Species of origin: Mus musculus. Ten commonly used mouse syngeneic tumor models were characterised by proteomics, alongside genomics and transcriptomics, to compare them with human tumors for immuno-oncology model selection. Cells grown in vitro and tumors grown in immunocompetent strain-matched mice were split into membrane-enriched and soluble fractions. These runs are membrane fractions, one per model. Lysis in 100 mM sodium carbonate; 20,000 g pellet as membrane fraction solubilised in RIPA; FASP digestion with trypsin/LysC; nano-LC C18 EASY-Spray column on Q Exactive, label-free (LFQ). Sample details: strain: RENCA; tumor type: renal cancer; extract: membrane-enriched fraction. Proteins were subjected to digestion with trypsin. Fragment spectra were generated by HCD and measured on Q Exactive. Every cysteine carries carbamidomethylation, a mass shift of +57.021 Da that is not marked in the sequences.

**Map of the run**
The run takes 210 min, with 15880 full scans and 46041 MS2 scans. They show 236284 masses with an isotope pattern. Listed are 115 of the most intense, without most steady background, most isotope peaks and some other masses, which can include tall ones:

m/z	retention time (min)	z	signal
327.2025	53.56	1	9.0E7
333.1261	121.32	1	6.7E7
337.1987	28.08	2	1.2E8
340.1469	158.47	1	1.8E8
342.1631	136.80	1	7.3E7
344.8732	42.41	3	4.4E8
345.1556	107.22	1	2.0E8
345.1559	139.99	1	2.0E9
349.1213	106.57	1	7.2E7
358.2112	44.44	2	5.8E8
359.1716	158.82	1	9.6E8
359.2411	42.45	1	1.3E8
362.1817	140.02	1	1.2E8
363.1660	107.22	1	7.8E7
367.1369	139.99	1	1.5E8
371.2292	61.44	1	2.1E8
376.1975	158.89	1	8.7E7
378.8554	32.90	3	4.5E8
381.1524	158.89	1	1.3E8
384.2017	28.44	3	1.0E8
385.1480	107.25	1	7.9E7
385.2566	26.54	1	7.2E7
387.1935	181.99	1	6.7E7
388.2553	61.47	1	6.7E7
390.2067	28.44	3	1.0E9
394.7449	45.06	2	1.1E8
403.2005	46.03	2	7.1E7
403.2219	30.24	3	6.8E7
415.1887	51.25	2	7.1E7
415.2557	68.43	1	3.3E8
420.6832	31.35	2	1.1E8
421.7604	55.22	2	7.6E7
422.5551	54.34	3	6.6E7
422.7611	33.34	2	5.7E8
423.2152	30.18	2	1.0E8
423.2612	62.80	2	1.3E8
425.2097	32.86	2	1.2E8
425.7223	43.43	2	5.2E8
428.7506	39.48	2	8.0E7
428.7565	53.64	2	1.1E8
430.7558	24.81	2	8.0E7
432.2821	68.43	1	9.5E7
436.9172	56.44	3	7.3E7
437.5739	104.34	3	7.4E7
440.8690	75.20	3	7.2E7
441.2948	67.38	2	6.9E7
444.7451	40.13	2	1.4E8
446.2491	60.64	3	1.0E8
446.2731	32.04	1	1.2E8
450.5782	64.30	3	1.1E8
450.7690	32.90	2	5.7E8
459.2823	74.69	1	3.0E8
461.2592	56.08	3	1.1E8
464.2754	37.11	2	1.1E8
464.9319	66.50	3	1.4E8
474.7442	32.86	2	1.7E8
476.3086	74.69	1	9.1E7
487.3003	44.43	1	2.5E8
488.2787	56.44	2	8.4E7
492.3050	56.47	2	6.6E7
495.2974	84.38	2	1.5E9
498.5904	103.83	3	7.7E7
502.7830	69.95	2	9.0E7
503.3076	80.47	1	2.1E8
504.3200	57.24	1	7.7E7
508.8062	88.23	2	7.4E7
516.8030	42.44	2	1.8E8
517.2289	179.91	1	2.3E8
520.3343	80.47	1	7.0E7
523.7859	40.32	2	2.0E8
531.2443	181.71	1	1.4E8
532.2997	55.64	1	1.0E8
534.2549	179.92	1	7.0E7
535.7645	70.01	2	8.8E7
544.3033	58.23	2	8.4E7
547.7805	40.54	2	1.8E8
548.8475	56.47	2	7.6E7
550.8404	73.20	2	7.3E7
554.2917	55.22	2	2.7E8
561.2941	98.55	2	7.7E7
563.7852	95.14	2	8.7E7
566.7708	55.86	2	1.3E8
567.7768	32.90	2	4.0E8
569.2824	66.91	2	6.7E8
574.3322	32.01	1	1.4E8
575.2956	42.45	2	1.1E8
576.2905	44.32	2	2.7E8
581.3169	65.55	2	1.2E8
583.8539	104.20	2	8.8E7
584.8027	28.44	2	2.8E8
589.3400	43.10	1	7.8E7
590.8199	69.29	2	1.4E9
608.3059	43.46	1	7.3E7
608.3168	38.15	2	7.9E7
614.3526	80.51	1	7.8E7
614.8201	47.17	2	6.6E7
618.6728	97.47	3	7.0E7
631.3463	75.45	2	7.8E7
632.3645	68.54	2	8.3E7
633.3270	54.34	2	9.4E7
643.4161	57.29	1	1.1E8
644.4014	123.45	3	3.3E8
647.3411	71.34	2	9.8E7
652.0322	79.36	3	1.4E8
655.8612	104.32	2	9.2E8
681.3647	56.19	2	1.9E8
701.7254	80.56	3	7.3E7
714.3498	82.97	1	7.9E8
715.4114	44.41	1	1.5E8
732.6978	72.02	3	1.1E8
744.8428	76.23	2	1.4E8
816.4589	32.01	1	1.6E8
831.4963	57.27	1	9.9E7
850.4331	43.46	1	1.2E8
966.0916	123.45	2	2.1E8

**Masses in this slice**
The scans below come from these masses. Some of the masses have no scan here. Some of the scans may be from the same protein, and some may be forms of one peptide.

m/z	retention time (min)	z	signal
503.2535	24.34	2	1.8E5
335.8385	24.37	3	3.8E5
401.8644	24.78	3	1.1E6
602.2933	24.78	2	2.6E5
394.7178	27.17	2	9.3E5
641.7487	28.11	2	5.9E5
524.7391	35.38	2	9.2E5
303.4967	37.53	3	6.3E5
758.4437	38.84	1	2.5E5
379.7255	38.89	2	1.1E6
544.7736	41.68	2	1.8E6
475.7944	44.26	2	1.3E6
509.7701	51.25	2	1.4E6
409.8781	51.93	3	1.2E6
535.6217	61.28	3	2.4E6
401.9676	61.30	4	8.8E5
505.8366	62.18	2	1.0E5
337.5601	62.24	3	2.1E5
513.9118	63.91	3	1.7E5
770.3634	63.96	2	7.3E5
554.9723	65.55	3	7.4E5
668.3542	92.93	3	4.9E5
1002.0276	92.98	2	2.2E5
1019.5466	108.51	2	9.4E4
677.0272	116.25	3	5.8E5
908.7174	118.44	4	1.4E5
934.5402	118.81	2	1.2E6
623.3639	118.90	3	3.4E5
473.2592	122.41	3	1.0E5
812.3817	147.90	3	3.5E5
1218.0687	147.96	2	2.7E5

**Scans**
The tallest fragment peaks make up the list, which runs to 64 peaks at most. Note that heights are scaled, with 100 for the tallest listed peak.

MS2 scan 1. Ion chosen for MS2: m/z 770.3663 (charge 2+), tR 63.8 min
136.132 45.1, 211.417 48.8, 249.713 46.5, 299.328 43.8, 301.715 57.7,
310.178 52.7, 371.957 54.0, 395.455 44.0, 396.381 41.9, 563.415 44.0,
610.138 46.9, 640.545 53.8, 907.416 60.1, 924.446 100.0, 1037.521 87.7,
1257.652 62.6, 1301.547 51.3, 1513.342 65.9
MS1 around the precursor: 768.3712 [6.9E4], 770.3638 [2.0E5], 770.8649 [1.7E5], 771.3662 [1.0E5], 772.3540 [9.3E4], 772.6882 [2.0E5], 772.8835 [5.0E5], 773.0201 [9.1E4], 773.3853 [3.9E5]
Interpretation: LDNCLQEASAQYK (90%)
Annotation: 310.18 (y2), 924.45 (y8), 1037.52 (y9), 907.42 (y8-NH3)

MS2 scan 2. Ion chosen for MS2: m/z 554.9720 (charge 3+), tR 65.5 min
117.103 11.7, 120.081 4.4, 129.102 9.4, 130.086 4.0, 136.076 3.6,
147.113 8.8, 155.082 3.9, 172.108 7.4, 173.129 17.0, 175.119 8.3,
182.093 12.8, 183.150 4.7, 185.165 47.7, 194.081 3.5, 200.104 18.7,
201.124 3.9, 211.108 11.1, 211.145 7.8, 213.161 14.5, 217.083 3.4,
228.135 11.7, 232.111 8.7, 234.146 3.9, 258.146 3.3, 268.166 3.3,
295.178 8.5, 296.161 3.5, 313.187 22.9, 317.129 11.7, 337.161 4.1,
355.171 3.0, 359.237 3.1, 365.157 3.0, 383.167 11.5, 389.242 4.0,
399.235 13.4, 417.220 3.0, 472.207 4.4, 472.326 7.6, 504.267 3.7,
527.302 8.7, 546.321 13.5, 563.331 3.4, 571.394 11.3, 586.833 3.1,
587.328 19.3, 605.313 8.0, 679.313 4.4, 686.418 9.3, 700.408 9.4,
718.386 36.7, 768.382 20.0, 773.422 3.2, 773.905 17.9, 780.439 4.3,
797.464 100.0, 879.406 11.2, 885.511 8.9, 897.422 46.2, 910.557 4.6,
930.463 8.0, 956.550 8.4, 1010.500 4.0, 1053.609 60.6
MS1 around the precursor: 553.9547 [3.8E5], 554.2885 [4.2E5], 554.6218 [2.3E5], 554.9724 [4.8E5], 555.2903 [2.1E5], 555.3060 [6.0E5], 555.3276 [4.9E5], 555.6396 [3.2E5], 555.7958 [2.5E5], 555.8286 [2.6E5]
Interpretation: VQSGTHPAAQDVLALR (99%)
Annotation: 175.12 (y1), 359.24 (y3), 472.33 (y4), 571.39 (y5), 686.42 (y6), 885.51 (y8), 956.55 (y9), 1053.61 (y10), 527.30 (y10++), 718.39 (y14++), 228.14 (b2), 797.46 (y7-NH3), 399.24 (y7-NH3++), 586.83 (y11-H2O++), 587.33 (y11-NH3++), 773.42 (y15-H2O++), 773.91 (y15-NH3++), 211.11 (b2-NH3), 172.11 (internal-AQ-CO), 200.10 (internal-AQ), 383.17 (internal-SGTH)
Apparently also in the isolation window: VIEYTDLEK, 2+, precursor 555.29. Ions: 147.11 (y1), 213.16 (b2), 389.24 (y3), 504.27 (y4), 605.31 (y5), 768.38 (y6), 897.42 (y7), 1010.50 (y8)

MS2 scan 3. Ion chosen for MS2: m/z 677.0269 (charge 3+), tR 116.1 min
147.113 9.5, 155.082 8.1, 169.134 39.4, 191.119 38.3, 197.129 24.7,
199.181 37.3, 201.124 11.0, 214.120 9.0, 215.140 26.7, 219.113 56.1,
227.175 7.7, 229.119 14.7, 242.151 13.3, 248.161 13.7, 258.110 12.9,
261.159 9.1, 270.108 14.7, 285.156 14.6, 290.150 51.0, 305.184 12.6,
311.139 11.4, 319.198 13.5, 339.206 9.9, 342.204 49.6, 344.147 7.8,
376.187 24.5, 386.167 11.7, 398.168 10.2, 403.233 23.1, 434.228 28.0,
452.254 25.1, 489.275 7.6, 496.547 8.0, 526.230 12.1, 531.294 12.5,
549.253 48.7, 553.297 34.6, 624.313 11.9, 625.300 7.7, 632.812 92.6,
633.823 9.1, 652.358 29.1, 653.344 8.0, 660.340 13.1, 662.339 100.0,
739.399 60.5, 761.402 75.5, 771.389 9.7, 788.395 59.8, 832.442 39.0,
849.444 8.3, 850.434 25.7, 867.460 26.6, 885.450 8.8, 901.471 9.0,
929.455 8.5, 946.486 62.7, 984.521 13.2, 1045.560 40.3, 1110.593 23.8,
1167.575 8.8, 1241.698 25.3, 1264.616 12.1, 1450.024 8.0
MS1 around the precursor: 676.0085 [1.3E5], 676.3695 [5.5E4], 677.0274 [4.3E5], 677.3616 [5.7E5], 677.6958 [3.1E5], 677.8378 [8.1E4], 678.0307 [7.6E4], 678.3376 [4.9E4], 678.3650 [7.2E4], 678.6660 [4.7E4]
Interpretation: AFALQEQPVVNAVIDDATK (99%)
Annotation: 147.11 (y1), 248.16 (y2), 319.20 (y3), 434.23 (y4), 549.25 (y5), 662.34 (y6), 761.40 (y7), 832.44 (y8), 946.49 (y9), 1045.56 (y10), 653.34 (y18+++), 219.11 (b2), 290.15 (b3), 403.23 (b4), 531.29 (b5), 660.34 (b6), 788.40 (b7), 885.45 (b8), 984.52 (b9), 929.46 (y9-NH3), 191.12 (a2), 169.13 (internal-PV-CO), 197.13 (internal-PV), 201.12 (internal-ID-CO), 214.12 (internal-VN), 229.12 (internal-ID), 242.15 (internal-LQ), 258.11 (internal-QE), 285.16 (internal-VNA), 344.15 (internal-IDD), 386.17 (internal-QEQ)

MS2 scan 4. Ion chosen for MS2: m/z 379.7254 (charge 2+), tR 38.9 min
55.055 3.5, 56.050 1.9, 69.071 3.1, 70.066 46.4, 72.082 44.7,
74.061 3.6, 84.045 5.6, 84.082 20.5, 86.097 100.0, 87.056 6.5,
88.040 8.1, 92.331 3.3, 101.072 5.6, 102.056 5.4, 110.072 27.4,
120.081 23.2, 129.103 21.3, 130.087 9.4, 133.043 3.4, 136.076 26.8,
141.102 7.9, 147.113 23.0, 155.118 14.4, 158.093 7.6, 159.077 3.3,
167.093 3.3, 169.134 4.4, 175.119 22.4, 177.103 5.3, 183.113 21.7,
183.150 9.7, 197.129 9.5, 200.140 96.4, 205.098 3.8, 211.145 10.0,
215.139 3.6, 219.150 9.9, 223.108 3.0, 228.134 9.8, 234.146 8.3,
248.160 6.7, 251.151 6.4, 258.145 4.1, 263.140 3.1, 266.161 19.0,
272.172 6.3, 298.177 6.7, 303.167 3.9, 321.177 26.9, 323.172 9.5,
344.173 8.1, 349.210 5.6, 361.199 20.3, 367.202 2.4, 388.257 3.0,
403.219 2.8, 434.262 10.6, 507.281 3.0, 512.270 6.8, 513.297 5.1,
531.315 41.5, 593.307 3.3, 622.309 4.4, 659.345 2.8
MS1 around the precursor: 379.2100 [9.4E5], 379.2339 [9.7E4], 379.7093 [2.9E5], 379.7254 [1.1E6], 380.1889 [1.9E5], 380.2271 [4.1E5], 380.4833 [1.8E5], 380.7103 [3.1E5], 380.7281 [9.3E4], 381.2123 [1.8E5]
Interpretation: NLPLSSK (98%)
Annotation: 147.11 (y1), 234.15 (y2), 321.18 (y3), 434.26 (y4), 531.32 (y5), 266.16 (y5++), 228.13 (b2), 129.10 (y1-H2O), 130.09 (y1-NH3), 303.17 (y3-H2O), 87.06 (a1), 200.14 (a2), 183.15 (internal-LP-CO), 211.15 (internal-LP), 298.18 (internal-PLS), 70.07 (imm. P), 84.08 (imm. K-NH3), 86.10 (imm. L/I)

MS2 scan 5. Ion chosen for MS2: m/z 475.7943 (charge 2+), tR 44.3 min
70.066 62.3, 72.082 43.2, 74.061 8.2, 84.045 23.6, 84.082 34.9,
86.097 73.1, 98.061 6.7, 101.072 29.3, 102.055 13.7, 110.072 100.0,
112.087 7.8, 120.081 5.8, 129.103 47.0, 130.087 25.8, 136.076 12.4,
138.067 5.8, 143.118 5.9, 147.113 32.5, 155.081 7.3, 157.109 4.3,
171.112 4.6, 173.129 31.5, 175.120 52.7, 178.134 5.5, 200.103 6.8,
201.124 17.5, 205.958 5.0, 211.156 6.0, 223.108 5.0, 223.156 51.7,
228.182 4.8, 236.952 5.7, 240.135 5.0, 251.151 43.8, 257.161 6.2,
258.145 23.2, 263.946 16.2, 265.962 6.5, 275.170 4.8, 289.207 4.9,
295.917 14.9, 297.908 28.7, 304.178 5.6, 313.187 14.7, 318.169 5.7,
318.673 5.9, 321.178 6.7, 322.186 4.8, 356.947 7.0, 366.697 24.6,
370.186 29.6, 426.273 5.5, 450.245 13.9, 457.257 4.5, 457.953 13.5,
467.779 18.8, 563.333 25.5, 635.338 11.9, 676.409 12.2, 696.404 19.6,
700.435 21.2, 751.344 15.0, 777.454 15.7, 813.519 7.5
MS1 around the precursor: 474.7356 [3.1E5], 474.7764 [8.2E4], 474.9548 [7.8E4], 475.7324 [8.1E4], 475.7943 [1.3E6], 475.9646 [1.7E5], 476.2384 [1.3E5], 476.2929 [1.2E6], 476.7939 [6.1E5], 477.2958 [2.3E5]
Interpretation: HLAQLLQK (99%)
Annotation: 147.11 (y1), 275.17 (y2), 700.44 (y6), 813.52 (y7), 251.15 (b2), 322.19 (b3), 450.25 (b4), 563.33 (b5), 676.41 (b6), 129.10 (y1-H2O), 130.09 (y1-NH3), 257.16 (y2-H2O), 258.15 (y2-NH3), 304.18 (b3-H2O), 223.16 (a2), 313.19 (internal-LAQ), 426.27 (internal-LAQL), 84.05 (imm. Q-NH3), 84.08 (imm. K-NH3), 86.10 (imm. L/I), 101.07 (imm. Q), 110.07 (imm. H)

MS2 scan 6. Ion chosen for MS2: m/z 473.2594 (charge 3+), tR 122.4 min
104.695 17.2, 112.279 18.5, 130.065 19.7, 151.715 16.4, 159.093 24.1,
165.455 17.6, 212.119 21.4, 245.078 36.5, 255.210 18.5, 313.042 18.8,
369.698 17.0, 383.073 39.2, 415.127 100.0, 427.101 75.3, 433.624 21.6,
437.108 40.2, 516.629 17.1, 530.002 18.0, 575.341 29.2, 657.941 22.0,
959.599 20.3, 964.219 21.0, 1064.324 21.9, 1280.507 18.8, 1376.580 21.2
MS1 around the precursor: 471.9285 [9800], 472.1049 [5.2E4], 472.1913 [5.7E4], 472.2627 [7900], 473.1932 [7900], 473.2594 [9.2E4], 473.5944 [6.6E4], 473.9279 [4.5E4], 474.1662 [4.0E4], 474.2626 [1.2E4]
Interpretation: DEVITWVDTIVK (60%)
Annotation: 575.34 (y5), 245.08 (b2), 159.09 (imm. W)

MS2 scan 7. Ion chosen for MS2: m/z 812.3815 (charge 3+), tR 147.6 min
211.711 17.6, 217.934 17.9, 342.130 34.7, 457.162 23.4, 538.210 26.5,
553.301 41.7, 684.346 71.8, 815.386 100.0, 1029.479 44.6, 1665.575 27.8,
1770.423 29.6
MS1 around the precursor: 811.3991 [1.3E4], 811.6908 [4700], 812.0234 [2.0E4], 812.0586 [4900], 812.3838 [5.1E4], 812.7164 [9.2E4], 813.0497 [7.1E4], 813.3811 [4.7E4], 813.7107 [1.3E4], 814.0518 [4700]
Interpretation: GVVDYFGLDPEDVDVMMGTFTK (60%)
Annotation: 553.30 (y5), 684.35 (y6), 815.39 (y7), 1029.48 (y9), 342.13 (internal-DPE)

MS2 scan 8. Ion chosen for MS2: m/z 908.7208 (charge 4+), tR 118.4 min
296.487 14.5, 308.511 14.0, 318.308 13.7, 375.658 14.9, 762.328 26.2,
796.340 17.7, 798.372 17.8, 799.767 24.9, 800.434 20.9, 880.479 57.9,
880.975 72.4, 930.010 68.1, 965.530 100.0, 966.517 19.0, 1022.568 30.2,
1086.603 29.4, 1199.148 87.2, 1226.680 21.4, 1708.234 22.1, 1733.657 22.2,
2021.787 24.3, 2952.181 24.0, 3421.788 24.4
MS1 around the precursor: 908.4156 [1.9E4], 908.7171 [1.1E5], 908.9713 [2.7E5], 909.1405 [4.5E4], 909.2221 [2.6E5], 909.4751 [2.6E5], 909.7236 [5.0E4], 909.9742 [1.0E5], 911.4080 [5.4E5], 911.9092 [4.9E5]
Interpretation: GSSATGSDVIQMTPQEIAVSLRPGEQTTFQLQVR (60%)
Annotation: 880.48 (y15++), 930.01 (y16++), 965.53 (y17++), 1086.60 (y19++), 1199.15 (y21++), 799.77 (y21+++), 762.33 (b9), 880.98 (y15++ isotope)

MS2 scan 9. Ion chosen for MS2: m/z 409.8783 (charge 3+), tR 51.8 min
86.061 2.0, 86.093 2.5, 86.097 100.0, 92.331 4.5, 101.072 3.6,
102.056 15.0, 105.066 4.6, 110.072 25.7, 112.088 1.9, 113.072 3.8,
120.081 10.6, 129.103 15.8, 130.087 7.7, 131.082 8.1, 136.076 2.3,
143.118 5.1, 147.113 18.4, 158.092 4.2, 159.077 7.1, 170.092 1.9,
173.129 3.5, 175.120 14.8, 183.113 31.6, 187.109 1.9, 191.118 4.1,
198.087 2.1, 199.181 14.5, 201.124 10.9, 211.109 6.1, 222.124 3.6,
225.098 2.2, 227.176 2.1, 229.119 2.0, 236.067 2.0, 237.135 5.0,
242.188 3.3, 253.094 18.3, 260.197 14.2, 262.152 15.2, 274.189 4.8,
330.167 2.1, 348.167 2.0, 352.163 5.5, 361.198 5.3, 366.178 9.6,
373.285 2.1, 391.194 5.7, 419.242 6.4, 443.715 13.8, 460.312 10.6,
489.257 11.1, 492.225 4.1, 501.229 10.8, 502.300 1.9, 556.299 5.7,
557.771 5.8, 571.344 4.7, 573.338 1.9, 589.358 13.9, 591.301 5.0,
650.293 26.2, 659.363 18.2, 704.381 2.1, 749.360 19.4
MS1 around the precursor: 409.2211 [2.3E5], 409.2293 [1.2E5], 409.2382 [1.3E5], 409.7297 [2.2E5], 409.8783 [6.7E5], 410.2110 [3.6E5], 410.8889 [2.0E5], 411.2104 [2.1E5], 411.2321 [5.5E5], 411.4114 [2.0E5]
Interpretation: LLDHVCVESR (99%)
Annotation: 175.12 (y1), 262.15 (y2), 391.19 (y3), 650.29 (y5), 749.36 (y6), 443.72 (y7++), 501.23 (y8++), 557.77 (y9++), 227.18 (b2), 158.09 (y1-NH3), 366.18 (y6-H2O++), 492.23 (y8-H2O++), 199.18 (a2), 201.12 (internal-LD-CO), 225.10 (internal-DH-CO), 229.12 (internal-LD), 237.14 (internal-HV), 253.09 (internal-DH), 352.16 (internal-DHV), 86.10 (imm. L/I), 102.06 (imm. E), 110.07 (imm. H), 112.09 (imm. R-NH3)

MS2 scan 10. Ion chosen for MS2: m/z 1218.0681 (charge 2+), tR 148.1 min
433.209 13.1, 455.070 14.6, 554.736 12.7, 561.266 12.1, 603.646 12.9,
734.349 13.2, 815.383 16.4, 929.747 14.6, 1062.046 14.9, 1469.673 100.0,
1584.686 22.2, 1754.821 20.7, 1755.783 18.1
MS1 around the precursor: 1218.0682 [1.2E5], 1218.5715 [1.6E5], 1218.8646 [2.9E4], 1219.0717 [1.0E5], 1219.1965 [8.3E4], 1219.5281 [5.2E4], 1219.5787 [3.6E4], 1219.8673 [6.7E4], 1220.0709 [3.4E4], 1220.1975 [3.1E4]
Interpretation: GVVDYFGLDPEDVDVMMGTFTK (60%)
Annotation: 815.38 (y7), 1469.67 (y13), 1584.69 (y14), 1754.82 (y16), 433.21 (internal-FGLD)

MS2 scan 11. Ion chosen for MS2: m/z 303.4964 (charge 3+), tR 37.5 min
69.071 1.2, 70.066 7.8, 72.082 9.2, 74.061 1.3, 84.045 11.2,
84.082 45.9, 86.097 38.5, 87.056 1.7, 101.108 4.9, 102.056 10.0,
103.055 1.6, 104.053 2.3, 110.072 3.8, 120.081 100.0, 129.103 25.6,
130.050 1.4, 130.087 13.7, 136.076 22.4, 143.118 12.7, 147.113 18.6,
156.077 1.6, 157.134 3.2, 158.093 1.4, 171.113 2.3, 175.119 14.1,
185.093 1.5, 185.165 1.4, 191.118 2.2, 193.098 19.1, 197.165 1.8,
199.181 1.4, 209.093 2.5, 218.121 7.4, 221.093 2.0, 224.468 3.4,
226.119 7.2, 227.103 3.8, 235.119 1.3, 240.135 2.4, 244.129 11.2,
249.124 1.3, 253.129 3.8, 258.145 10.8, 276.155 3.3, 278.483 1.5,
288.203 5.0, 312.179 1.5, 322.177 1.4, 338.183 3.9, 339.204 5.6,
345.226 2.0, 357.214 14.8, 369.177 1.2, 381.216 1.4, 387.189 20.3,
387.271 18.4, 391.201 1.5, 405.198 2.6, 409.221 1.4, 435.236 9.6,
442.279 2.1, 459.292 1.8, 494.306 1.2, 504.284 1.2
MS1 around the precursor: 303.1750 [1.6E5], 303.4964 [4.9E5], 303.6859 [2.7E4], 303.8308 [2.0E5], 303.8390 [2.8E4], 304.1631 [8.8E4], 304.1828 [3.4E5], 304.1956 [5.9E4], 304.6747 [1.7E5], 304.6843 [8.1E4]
Interpretation: KDLFEEK (85%) / KDIFEEK (15%)
Annotation (top candidate): 147.11 (y1), 74.06 (y1++), 276.16 (y2), 405.20 (y3), 244.13 (b2), 357.21 (b3), 504.28 (b4), 129.10 (y1-H2O), 130.09 (y1-NH3), 258.15 (y2-H2O), 387.19 (y3-H2O), 226.12 (b2-H2O), 227.10 (b2-NH3), 339.20 (b3-H2O), 101.11 (a1), 84.05 (imm. E-H2O), 84.08 (imm. K-NH3), 86.10 (imm. L/I), 102.06 (imm. E), 120.08 (imm. F)

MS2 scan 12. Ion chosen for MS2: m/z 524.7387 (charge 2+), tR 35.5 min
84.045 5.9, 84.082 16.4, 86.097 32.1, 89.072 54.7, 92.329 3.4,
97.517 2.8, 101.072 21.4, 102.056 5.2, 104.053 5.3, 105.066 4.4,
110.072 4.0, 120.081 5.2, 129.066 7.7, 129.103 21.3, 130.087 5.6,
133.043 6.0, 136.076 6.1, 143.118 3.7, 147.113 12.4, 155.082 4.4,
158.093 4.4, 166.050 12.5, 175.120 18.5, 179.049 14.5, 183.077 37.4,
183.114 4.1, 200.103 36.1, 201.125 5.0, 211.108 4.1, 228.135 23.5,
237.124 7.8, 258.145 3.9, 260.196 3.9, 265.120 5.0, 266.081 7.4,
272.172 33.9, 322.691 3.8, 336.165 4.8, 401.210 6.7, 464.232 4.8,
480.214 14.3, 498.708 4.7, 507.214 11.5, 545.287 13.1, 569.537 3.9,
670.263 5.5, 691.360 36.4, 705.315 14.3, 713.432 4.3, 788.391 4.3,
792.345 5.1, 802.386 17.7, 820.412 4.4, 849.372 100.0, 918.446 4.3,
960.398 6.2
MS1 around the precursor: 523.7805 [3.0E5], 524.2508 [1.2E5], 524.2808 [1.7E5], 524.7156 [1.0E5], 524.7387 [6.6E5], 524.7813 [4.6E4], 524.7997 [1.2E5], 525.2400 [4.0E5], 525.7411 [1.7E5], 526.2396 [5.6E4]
Interpretation: AQGSCCLPR (99%)
Annotation: 175.12 (y1), 272.17 (y2), 545.29 (y4), 705.32 (y5), 792.35 (y6), 849.37 (y7), 200.10 (b2), 158.09 (y1-NH3), 960.40 (y8-NH3), 480.21 (y8-H2O++), 183.08 (b2-NH3), 84.05 (imm. Q-NH3), 86.10 (imm. L/I), 101.07 (imm. Q), 133.04 (imm. C(cam))

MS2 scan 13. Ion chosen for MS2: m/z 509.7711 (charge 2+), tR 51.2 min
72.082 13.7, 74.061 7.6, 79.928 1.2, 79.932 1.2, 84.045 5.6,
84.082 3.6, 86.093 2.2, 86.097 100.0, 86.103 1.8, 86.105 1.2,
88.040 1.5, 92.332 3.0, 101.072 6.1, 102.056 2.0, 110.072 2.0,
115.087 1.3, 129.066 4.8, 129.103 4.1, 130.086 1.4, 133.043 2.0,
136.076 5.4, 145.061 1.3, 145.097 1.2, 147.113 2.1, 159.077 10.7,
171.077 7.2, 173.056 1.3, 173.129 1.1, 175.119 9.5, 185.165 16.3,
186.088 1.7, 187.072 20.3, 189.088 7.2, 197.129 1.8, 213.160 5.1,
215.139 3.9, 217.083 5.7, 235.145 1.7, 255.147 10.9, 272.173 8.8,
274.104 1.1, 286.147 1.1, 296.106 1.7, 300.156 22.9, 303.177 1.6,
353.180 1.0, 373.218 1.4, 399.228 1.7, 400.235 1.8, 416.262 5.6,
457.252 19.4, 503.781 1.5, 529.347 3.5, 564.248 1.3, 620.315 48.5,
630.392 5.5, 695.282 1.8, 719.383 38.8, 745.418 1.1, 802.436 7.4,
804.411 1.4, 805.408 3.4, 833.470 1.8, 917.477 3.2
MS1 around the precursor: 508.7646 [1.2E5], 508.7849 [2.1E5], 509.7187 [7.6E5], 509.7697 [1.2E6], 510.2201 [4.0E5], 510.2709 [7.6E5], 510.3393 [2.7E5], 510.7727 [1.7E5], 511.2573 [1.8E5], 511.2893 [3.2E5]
Interpretation: DAIVYGQPR (99%)
Annotation: 175.12 (y1), 272.17 (y2), 400.24 (y3), 457.25 (y4), 620.32 (y5), 719.38 (y6), 187.07 (b2), 300.16 (b3), 399.23 (b4), 255.15 (y2-NH3), 88.04 (a1), 159.08 (a2), 185.17 (internal-IV-CO), 186.09 (internal-GQ), 213.16 (internal-IV), 72.08 (imm. V), 84.05 (imm. Q-NH3), 86.10 (imm. L/I), 101.07 (imm. Q), 136.08 (imm. Y)

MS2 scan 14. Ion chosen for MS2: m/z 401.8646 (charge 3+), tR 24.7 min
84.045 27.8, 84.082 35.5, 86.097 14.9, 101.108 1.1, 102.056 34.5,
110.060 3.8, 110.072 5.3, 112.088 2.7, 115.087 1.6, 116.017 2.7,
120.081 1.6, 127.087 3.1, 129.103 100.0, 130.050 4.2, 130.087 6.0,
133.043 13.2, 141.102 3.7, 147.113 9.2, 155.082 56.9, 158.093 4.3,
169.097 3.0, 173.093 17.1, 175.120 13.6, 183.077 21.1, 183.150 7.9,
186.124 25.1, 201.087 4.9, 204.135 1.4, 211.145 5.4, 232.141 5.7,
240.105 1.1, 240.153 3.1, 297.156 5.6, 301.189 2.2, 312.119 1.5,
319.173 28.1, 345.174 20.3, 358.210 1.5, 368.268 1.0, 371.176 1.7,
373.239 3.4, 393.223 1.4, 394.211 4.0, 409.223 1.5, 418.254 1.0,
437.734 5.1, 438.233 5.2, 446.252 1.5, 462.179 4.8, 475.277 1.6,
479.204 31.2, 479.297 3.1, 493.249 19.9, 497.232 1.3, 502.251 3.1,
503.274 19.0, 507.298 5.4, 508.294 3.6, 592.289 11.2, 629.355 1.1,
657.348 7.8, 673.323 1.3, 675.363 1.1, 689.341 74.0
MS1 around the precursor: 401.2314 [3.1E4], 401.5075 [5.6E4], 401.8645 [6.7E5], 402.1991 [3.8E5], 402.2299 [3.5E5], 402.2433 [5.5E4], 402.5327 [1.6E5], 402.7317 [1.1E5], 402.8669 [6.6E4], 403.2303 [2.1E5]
Interpretation: EAEGKPLCSGR (99%)
Annotation: 175.12 (y1), 232.14 (y2), 319.17 (y3), 479.20 (y4), 240.11 (y4++), 592.29 (y5), 689.34 (y6), 345.17 (y6++), 409.22 (y7++), 437.73 (y8++), 502.25 (y9++), 201.09 (b2), 158.09 (y1-NH3), 462.18 (y4-NH3), 493.25 (y9-H2O++), 183.08 (b2-H2O), 312.12 (b3-H2O), 497.23 (b5-H2O), 102.06 (a1), 173.09 (a2), 183.15 (internal-PL-CO), 186.12 (internal-GK), 211.15 (internal-PL), 371.18 (internal-PLC), 84.05 (imm. E-H2O), 84.08 (imm. K-NH3), 86.10 (imm. L/I), 101.11 (imm. K), 112.09 (imm. R-NH3), 133.04 (imm. C(cam)), 438.23 (y8++ isotope)

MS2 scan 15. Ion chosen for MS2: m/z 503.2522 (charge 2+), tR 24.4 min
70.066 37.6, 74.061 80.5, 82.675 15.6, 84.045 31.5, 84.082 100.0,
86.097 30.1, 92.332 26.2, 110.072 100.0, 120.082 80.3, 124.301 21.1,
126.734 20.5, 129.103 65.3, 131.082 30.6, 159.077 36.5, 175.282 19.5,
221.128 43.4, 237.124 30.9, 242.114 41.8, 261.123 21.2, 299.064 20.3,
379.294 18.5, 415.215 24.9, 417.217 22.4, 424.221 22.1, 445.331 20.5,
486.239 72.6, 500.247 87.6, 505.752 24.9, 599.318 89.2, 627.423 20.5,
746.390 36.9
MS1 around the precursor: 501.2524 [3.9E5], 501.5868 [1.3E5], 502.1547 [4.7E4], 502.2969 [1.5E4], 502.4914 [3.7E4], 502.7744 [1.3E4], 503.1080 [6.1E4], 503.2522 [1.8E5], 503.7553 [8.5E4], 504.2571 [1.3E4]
Interpretation: ASTFVSHEK (90%)
Annotation: 500.25 (y4), 599.32 (y5), 746.39 (y6), 424.22 (y7++), 159.08 (b2), 129.10 (y1-H2O), 415.22 (y7-H2O++), 242.11 (b3-H2O), 131.08 (a2), 74.06 (imm. T), 84.05 (imm. E-H2O), 84.08 (imm. K-NH3), 110.07 (imm. H), 120.08 (imm. F)

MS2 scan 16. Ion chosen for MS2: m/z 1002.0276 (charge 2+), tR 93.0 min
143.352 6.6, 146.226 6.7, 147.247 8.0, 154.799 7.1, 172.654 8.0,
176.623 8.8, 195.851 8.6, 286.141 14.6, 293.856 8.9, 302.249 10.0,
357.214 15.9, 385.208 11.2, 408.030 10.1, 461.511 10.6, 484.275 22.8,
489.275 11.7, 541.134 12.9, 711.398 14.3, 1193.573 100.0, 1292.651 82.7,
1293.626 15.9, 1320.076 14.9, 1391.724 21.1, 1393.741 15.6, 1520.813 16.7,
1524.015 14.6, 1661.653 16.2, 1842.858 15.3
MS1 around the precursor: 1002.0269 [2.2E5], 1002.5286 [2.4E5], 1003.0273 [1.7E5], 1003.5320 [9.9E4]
Interpretation: LGDVVQVVGTYNQCPVVR (90%)
Annotation: 1193.57 (y10), 1292.65 (y11), 1391.72 (y12), 286.14 (b3), 385.21 (b4), 484.28 (b5), 711.40 (b7), 357.21 (a4)

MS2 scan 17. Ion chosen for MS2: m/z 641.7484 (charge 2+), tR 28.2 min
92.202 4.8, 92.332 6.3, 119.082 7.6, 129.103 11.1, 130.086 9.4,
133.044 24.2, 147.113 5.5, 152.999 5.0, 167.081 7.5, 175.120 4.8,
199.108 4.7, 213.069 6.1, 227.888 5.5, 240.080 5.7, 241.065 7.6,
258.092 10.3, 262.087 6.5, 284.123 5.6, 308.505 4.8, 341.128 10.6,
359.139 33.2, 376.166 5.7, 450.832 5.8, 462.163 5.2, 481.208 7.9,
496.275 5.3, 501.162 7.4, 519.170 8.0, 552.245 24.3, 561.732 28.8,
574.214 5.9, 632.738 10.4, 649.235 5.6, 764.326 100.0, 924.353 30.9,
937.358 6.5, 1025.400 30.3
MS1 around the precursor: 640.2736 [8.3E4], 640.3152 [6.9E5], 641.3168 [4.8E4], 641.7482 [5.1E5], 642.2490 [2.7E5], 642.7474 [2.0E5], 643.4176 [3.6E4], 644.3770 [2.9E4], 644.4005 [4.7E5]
Interpretation: CPTCPDACSSK (99%)
Annotation: 147.11 (y1), 481.21 (y4), 552.25 (y5), 764.33 (y7), 924.35 (y8), 1025.40 (y9), 561.73 (y10++), 258.09 (b2), 359.14 (b3), 519.17 (b4), 129.10 (y1-H2O), 130.09 (y1-NH3), 240.08 (b2-H2O), 341.13 (b3-H2O), 501.16 (b4-H2O), 133.04 (a1), 632.74 (precursor-H2O++), 199.11 (internal-PT), 262.09 (internal-TC), 284.12 (internal-PDA)

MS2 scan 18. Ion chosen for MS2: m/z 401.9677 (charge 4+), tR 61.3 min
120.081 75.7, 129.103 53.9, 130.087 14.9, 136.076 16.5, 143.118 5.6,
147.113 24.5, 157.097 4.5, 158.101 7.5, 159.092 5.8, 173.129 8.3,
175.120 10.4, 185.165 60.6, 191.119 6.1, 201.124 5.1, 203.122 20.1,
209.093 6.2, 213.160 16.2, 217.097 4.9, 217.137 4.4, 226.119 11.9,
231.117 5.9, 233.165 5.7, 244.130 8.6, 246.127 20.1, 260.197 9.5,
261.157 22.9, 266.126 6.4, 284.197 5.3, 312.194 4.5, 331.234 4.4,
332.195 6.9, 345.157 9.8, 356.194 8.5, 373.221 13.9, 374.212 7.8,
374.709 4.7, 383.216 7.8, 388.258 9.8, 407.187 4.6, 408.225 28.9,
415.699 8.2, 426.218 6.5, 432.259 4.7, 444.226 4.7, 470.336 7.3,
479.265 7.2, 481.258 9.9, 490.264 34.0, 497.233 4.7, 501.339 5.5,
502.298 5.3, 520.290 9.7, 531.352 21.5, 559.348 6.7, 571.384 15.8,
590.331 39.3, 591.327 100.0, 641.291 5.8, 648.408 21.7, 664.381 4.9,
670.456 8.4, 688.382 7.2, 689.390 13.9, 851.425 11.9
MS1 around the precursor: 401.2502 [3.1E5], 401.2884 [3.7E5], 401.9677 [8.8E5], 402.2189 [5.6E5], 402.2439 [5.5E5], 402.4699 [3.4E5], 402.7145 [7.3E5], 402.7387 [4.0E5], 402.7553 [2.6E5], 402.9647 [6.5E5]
Interpretation: KPISTHTVDFAFNK (99%)
Annotation: 147.11 (y1), 261.16 (y2), 408.23 (y3), 479.27 (y4), 664.38 (b6), 383.22 (b7++), 490.26 (b9++), 129.10 (y1-H2O), 130.09 (y1-NH3), 244.13 (y2-NH3), 374.21 (b7-H2O++), 374.71 (b7-NH3++), 481.26 (b9-H2O++), 120.08 (imm. F)

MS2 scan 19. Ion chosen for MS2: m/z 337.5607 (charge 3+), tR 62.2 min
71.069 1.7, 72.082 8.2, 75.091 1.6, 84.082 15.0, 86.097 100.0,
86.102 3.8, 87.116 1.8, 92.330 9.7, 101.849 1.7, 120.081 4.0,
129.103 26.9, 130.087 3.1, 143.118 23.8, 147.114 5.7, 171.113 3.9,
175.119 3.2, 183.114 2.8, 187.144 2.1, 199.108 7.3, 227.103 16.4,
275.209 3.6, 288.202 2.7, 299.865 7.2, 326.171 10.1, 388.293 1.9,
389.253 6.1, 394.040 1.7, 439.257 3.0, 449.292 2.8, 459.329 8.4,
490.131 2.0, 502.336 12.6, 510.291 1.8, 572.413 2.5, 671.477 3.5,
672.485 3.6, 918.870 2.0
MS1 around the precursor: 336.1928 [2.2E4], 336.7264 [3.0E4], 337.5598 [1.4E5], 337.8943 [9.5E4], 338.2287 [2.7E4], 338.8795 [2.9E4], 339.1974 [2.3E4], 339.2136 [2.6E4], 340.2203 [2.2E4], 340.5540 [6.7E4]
Interpretation: LPEVIALKK (99%)
Annotation: 147.11 (y1), 275.21 (y2), 388.29 (y3), 459.33 (y4), 572.41 (y5), 671.48 (y6), 449.29 (y8++), 299.87 (y8+++), 439.26 (b4), 129.10 (y1-H2O), 130.09 (y1-NH3), 199.11 (internal-PE-CO), 227.10 (internal-PE), 326.17 (internal-PEV), 510.29 (internal-PEVIA), 72.08 (imm. V), 84.08 (imm. K-NH3), 86.10 (imm. L/I)

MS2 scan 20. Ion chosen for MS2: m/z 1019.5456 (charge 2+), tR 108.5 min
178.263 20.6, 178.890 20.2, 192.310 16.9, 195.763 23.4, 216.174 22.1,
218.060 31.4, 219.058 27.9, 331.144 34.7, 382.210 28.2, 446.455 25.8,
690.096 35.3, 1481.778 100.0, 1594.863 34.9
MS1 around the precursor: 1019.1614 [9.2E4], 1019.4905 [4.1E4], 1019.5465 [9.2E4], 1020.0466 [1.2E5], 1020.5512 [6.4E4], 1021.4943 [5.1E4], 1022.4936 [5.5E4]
Interpretation: GCLILSDELNHASLVLGAR (60%)
Annotation: 1481.78 (y14), 1594.86 (y15), 218.06 (b2), 331.14 (b3)

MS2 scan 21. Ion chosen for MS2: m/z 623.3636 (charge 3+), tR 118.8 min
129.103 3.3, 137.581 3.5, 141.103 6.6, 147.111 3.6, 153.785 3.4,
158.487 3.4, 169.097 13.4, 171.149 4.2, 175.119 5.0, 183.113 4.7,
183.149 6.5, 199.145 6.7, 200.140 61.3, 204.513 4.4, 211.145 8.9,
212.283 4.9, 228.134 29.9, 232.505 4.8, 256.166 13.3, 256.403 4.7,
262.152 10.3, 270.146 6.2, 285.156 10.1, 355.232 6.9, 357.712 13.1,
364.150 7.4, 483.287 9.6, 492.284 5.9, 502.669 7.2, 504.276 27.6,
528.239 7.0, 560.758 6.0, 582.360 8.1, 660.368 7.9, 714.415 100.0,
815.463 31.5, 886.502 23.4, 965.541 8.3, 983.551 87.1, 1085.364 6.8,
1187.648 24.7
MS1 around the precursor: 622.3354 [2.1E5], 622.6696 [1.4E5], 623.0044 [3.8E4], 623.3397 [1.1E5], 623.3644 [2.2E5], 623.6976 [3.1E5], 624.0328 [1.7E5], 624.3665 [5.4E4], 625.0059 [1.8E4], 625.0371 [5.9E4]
Interpretation: NIGVVVVGFPATPIIESR (99%)
Annotation: 175.12 (y1), 262.15 (y2), 504.28 (y4), 714.42 (y6), 357.71 (y6++), 815.46 (y7), 886.50 (y8), 983.55 (y9), 492.28 (y9++), 1187.65 (y11), 228.13 (b2), 285.16 (b3), 483.29 (b5), 582.36 (b6), 965.54 (b10-NH3), 200.14 (a2), 141.10 (internal-PA-CO), 169.10 (internal-PA), 171.15 (internal-VV-CO), 183.15 (internal-PI-CO), 199.15 (internal-VV), 211.15 (internal-PI), 256.17 (internal-GVV), 270.15 (internal-PAT), 355.23 (internal-GVVV)

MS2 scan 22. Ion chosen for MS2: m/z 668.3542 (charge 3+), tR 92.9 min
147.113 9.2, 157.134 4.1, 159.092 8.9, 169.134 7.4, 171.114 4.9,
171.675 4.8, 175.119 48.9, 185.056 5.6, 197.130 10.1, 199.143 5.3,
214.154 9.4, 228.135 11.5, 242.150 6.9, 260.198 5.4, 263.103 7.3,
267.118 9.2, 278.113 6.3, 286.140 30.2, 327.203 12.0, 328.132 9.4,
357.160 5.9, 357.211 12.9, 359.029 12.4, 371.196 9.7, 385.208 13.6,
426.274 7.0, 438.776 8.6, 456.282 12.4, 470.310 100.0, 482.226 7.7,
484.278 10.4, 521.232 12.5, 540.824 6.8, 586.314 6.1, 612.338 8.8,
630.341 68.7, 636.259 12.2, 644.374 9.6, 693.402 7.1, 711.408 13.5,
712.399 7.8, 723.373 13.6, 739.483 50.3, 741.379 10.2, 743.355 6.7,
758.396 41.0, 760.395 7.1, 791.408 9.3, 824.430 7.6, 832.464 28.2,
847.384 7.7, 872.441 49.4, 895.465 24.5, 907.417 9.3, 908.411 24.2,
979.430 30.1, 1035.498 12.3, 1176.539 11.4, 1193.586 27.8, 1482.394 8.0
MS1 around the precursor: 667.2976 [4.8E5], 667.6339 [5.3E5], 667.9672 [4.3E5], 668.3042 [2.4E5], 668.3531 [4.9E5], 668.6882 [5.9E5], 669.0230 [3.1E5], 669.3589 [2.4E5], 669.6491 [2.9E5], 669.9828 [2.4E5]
The same neutral mass as scan 16, at another charge and at about the same time. Recurring here: that scan's b3, b4, b5, b7 and y10.
Interpretation: LGDVVQVVGTYNQCPVVR (99%)
Annotation: 175.12 (y1), 470.31 (y4), 630.34 (y5), 758.40 (y6), 872.44 (y7), 1035.50 (y8), 1193.59 (y10), 760.40 (y13++), 171.11 (b2), 286.14 (b3), 385.21 (b4), 484.28 (b5), 612.34 (b6), 711.41 (b7), 741.38 (y6-NH3), 371.20 (y6-NH3++), 1176.54 (y10-NH3), 693.40 (b7-H2O), 456.28 (a5), 169.13 (internal-PV-CO), 197.13 (internal-PV), 199.14 (internal-VV), 228.14 (internal-VQ), 278.11 (internal-YN), 327.20 (internal-VVQ), 357.16 (internal-CPV), 426.27 (internal-VVQV)

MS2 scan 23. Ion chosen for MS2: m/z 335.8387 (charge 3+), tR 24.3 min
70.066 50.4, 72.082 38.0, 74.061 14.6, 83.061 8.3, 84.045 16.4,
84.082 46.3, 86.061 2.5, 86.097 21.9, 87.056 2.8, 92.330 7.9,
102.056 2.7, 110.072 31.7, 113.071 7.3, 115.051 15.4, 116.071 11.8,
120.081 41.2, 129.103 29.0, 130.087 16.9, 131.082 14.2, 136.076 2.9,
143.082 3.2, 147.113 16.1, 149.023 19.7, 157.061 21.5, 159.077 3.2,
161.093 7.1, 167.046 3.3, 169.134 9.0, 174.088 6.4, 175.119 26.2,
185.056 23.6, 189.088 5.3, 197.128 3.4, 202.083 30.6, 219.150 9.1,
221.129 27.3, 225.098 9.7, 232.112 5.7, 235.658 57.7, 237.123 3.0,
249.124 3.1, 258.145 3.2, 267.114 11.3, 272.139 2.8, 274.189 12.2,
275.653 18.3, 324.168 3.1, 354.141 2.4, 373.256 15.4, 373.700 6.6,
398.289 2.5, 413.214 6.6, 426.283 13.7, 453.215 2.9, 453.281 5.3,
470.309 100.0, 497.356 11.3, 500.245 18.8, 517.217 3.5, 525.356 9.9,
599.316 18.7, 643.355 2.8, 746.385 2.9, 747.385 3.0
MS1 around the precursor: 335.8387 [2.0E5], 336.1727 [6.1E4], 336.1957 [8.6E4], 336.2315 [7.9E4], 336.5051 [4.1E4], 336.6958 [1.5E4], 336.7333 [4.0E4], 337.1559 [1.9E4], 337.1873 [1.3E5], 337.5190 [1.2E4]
The same neutral mass as scan 15, at another charge and at about the same time. Shared peaks include scan 15's b2, y4, y5 and y6.
Interpretation: ASTFVSHEK (98%)
Annotation: 147.11 (y1), 74.06 (y1++), 413.21 (y3), 500.25 (y4), 599.32 (y5), 746.39 (y6), 373.70 (y6++), 159.08 (b2), 129.10 (y1-H2O), 130.09 (y1-NH3), 258.15 (y2-H2O), 131.08 (a2), 324.17 (internal-VSH), 354.14 (internal-SHE), 72.08 (imm. V), 84.05 (imm. E-H2O), 84.08 (imm. K-NH3), 102.06 (imm. E), 110.07 (imm. H), 120.08 (imm. F)

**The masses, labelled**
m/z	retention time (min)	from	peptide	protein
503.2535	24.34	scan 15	ASTFVSHEK	Letmd1
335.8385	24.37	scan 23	ASTFVSHEK	Letmd1
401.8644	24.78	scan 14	EAEGKPLCSGR	Itgb5
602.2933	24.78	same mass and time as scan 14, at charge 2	EAEGKPLCSGR	Itgb5
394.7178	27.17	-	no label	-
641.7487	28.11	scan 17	CPTCPDACSSK	Itgb5
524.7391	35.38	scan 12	AQGSCCLPR	Ghdc
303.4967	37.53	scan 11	KDLFEEK	Gnai2 (or a close relative)
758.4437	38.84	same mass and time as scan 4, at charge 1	NLPLSSK	Itgb5
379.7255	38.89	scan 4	NLPLSSK	Itgb5
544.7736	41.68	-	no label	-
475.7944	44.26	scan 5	HLAQLLQK	Ghdc
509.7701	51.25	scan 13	DAIVYGQPR	Sptlc2
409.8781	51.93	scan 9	LLDHVCVESR	Ghdc
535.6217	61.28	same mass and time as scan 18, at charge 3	KPISTHTVDFAFNK	Itgb5
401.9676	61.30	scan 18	KPISTHTVDFAFNK	Itgb5
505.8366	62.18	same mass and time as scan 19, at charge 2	LPEVIALKK	Sptlc2
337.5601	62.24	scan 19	LPEVIALKK	Sptlc2
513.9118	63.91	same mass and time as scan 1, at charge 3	LDNCLQEASAQYK	Ghdc
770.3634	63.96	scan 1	LDNCLQEASAQYK	Ghdc
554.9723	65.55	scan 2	VQSGTHPAAQDVLALR	Letmd1
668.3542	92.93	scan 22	LGDVVQVVGTYNQCPVVR	Ghdc
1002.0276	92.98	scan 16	LGDVVQVVGTYNQCPVVR	Ghdc
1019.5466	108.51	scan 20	GCLILSDELNHASLVLGAR (uncertain)	Sptlc2, if the peptide is right
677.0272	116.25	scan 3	AFALQEQPVVNAVIDDATK	Dlst
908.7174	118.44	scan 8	GSSATGSDVIQMTPQEIAVSLRPGEQTTFQLQVR (uncertain)	Itgb5, if the peptide is right
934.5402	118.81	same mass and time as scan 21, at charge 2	NIGVVVVGFPATPIIESR	Sptlc2
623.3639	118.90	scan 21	NIGVVVVGFPATPIIESR	Sptlc2
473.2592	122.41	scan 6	DEVITWVDTIVK (uncertain)	Itgb5, if the peptide is right
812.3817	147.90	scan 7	GVVDYFGLDPEDVDVMMGTFTK (uncertain)	Sptlc2, if the peptide is right
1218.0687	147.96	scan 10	GVVDYFGLDPEDVDVMMGTFTK (uncertain)	Sptlc2, if the peptide is right

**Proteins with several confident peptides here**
- Scans 1, 5, 9, 12, 16 and 22: 5 peptides of GH3 domain-containing protein (Ghdc, Q99J23). These scans cover residues 78-86, 365-382, 419-428, 460-472 and 521-528 of its 532 residues.
- Scans 2, 15 and 23: 2 peptides of LETM1 domain-containing protein 1 (Letmd1, Q924L1). These scans cover residues 201-209 and 221-236 of its 360 residues.
- Scans 4, 14, 17 and 18: 4 peptides of Integrin beta-5 (Itgb5, O70309). These scans cover residues 91-97, 515-525, 628-638 and 776-789 of its 798 residues. Scans 6 and 8 may belong here too.
- Scans 13, 19 and 21: 3 peptides of Serine palmitoyltransferase 2 (Sptlc2, P97363). These scans cover residues 292-300, 325-333 and 488-505 of its 560 residues. Scans 7, 10 and 20 may belong here too.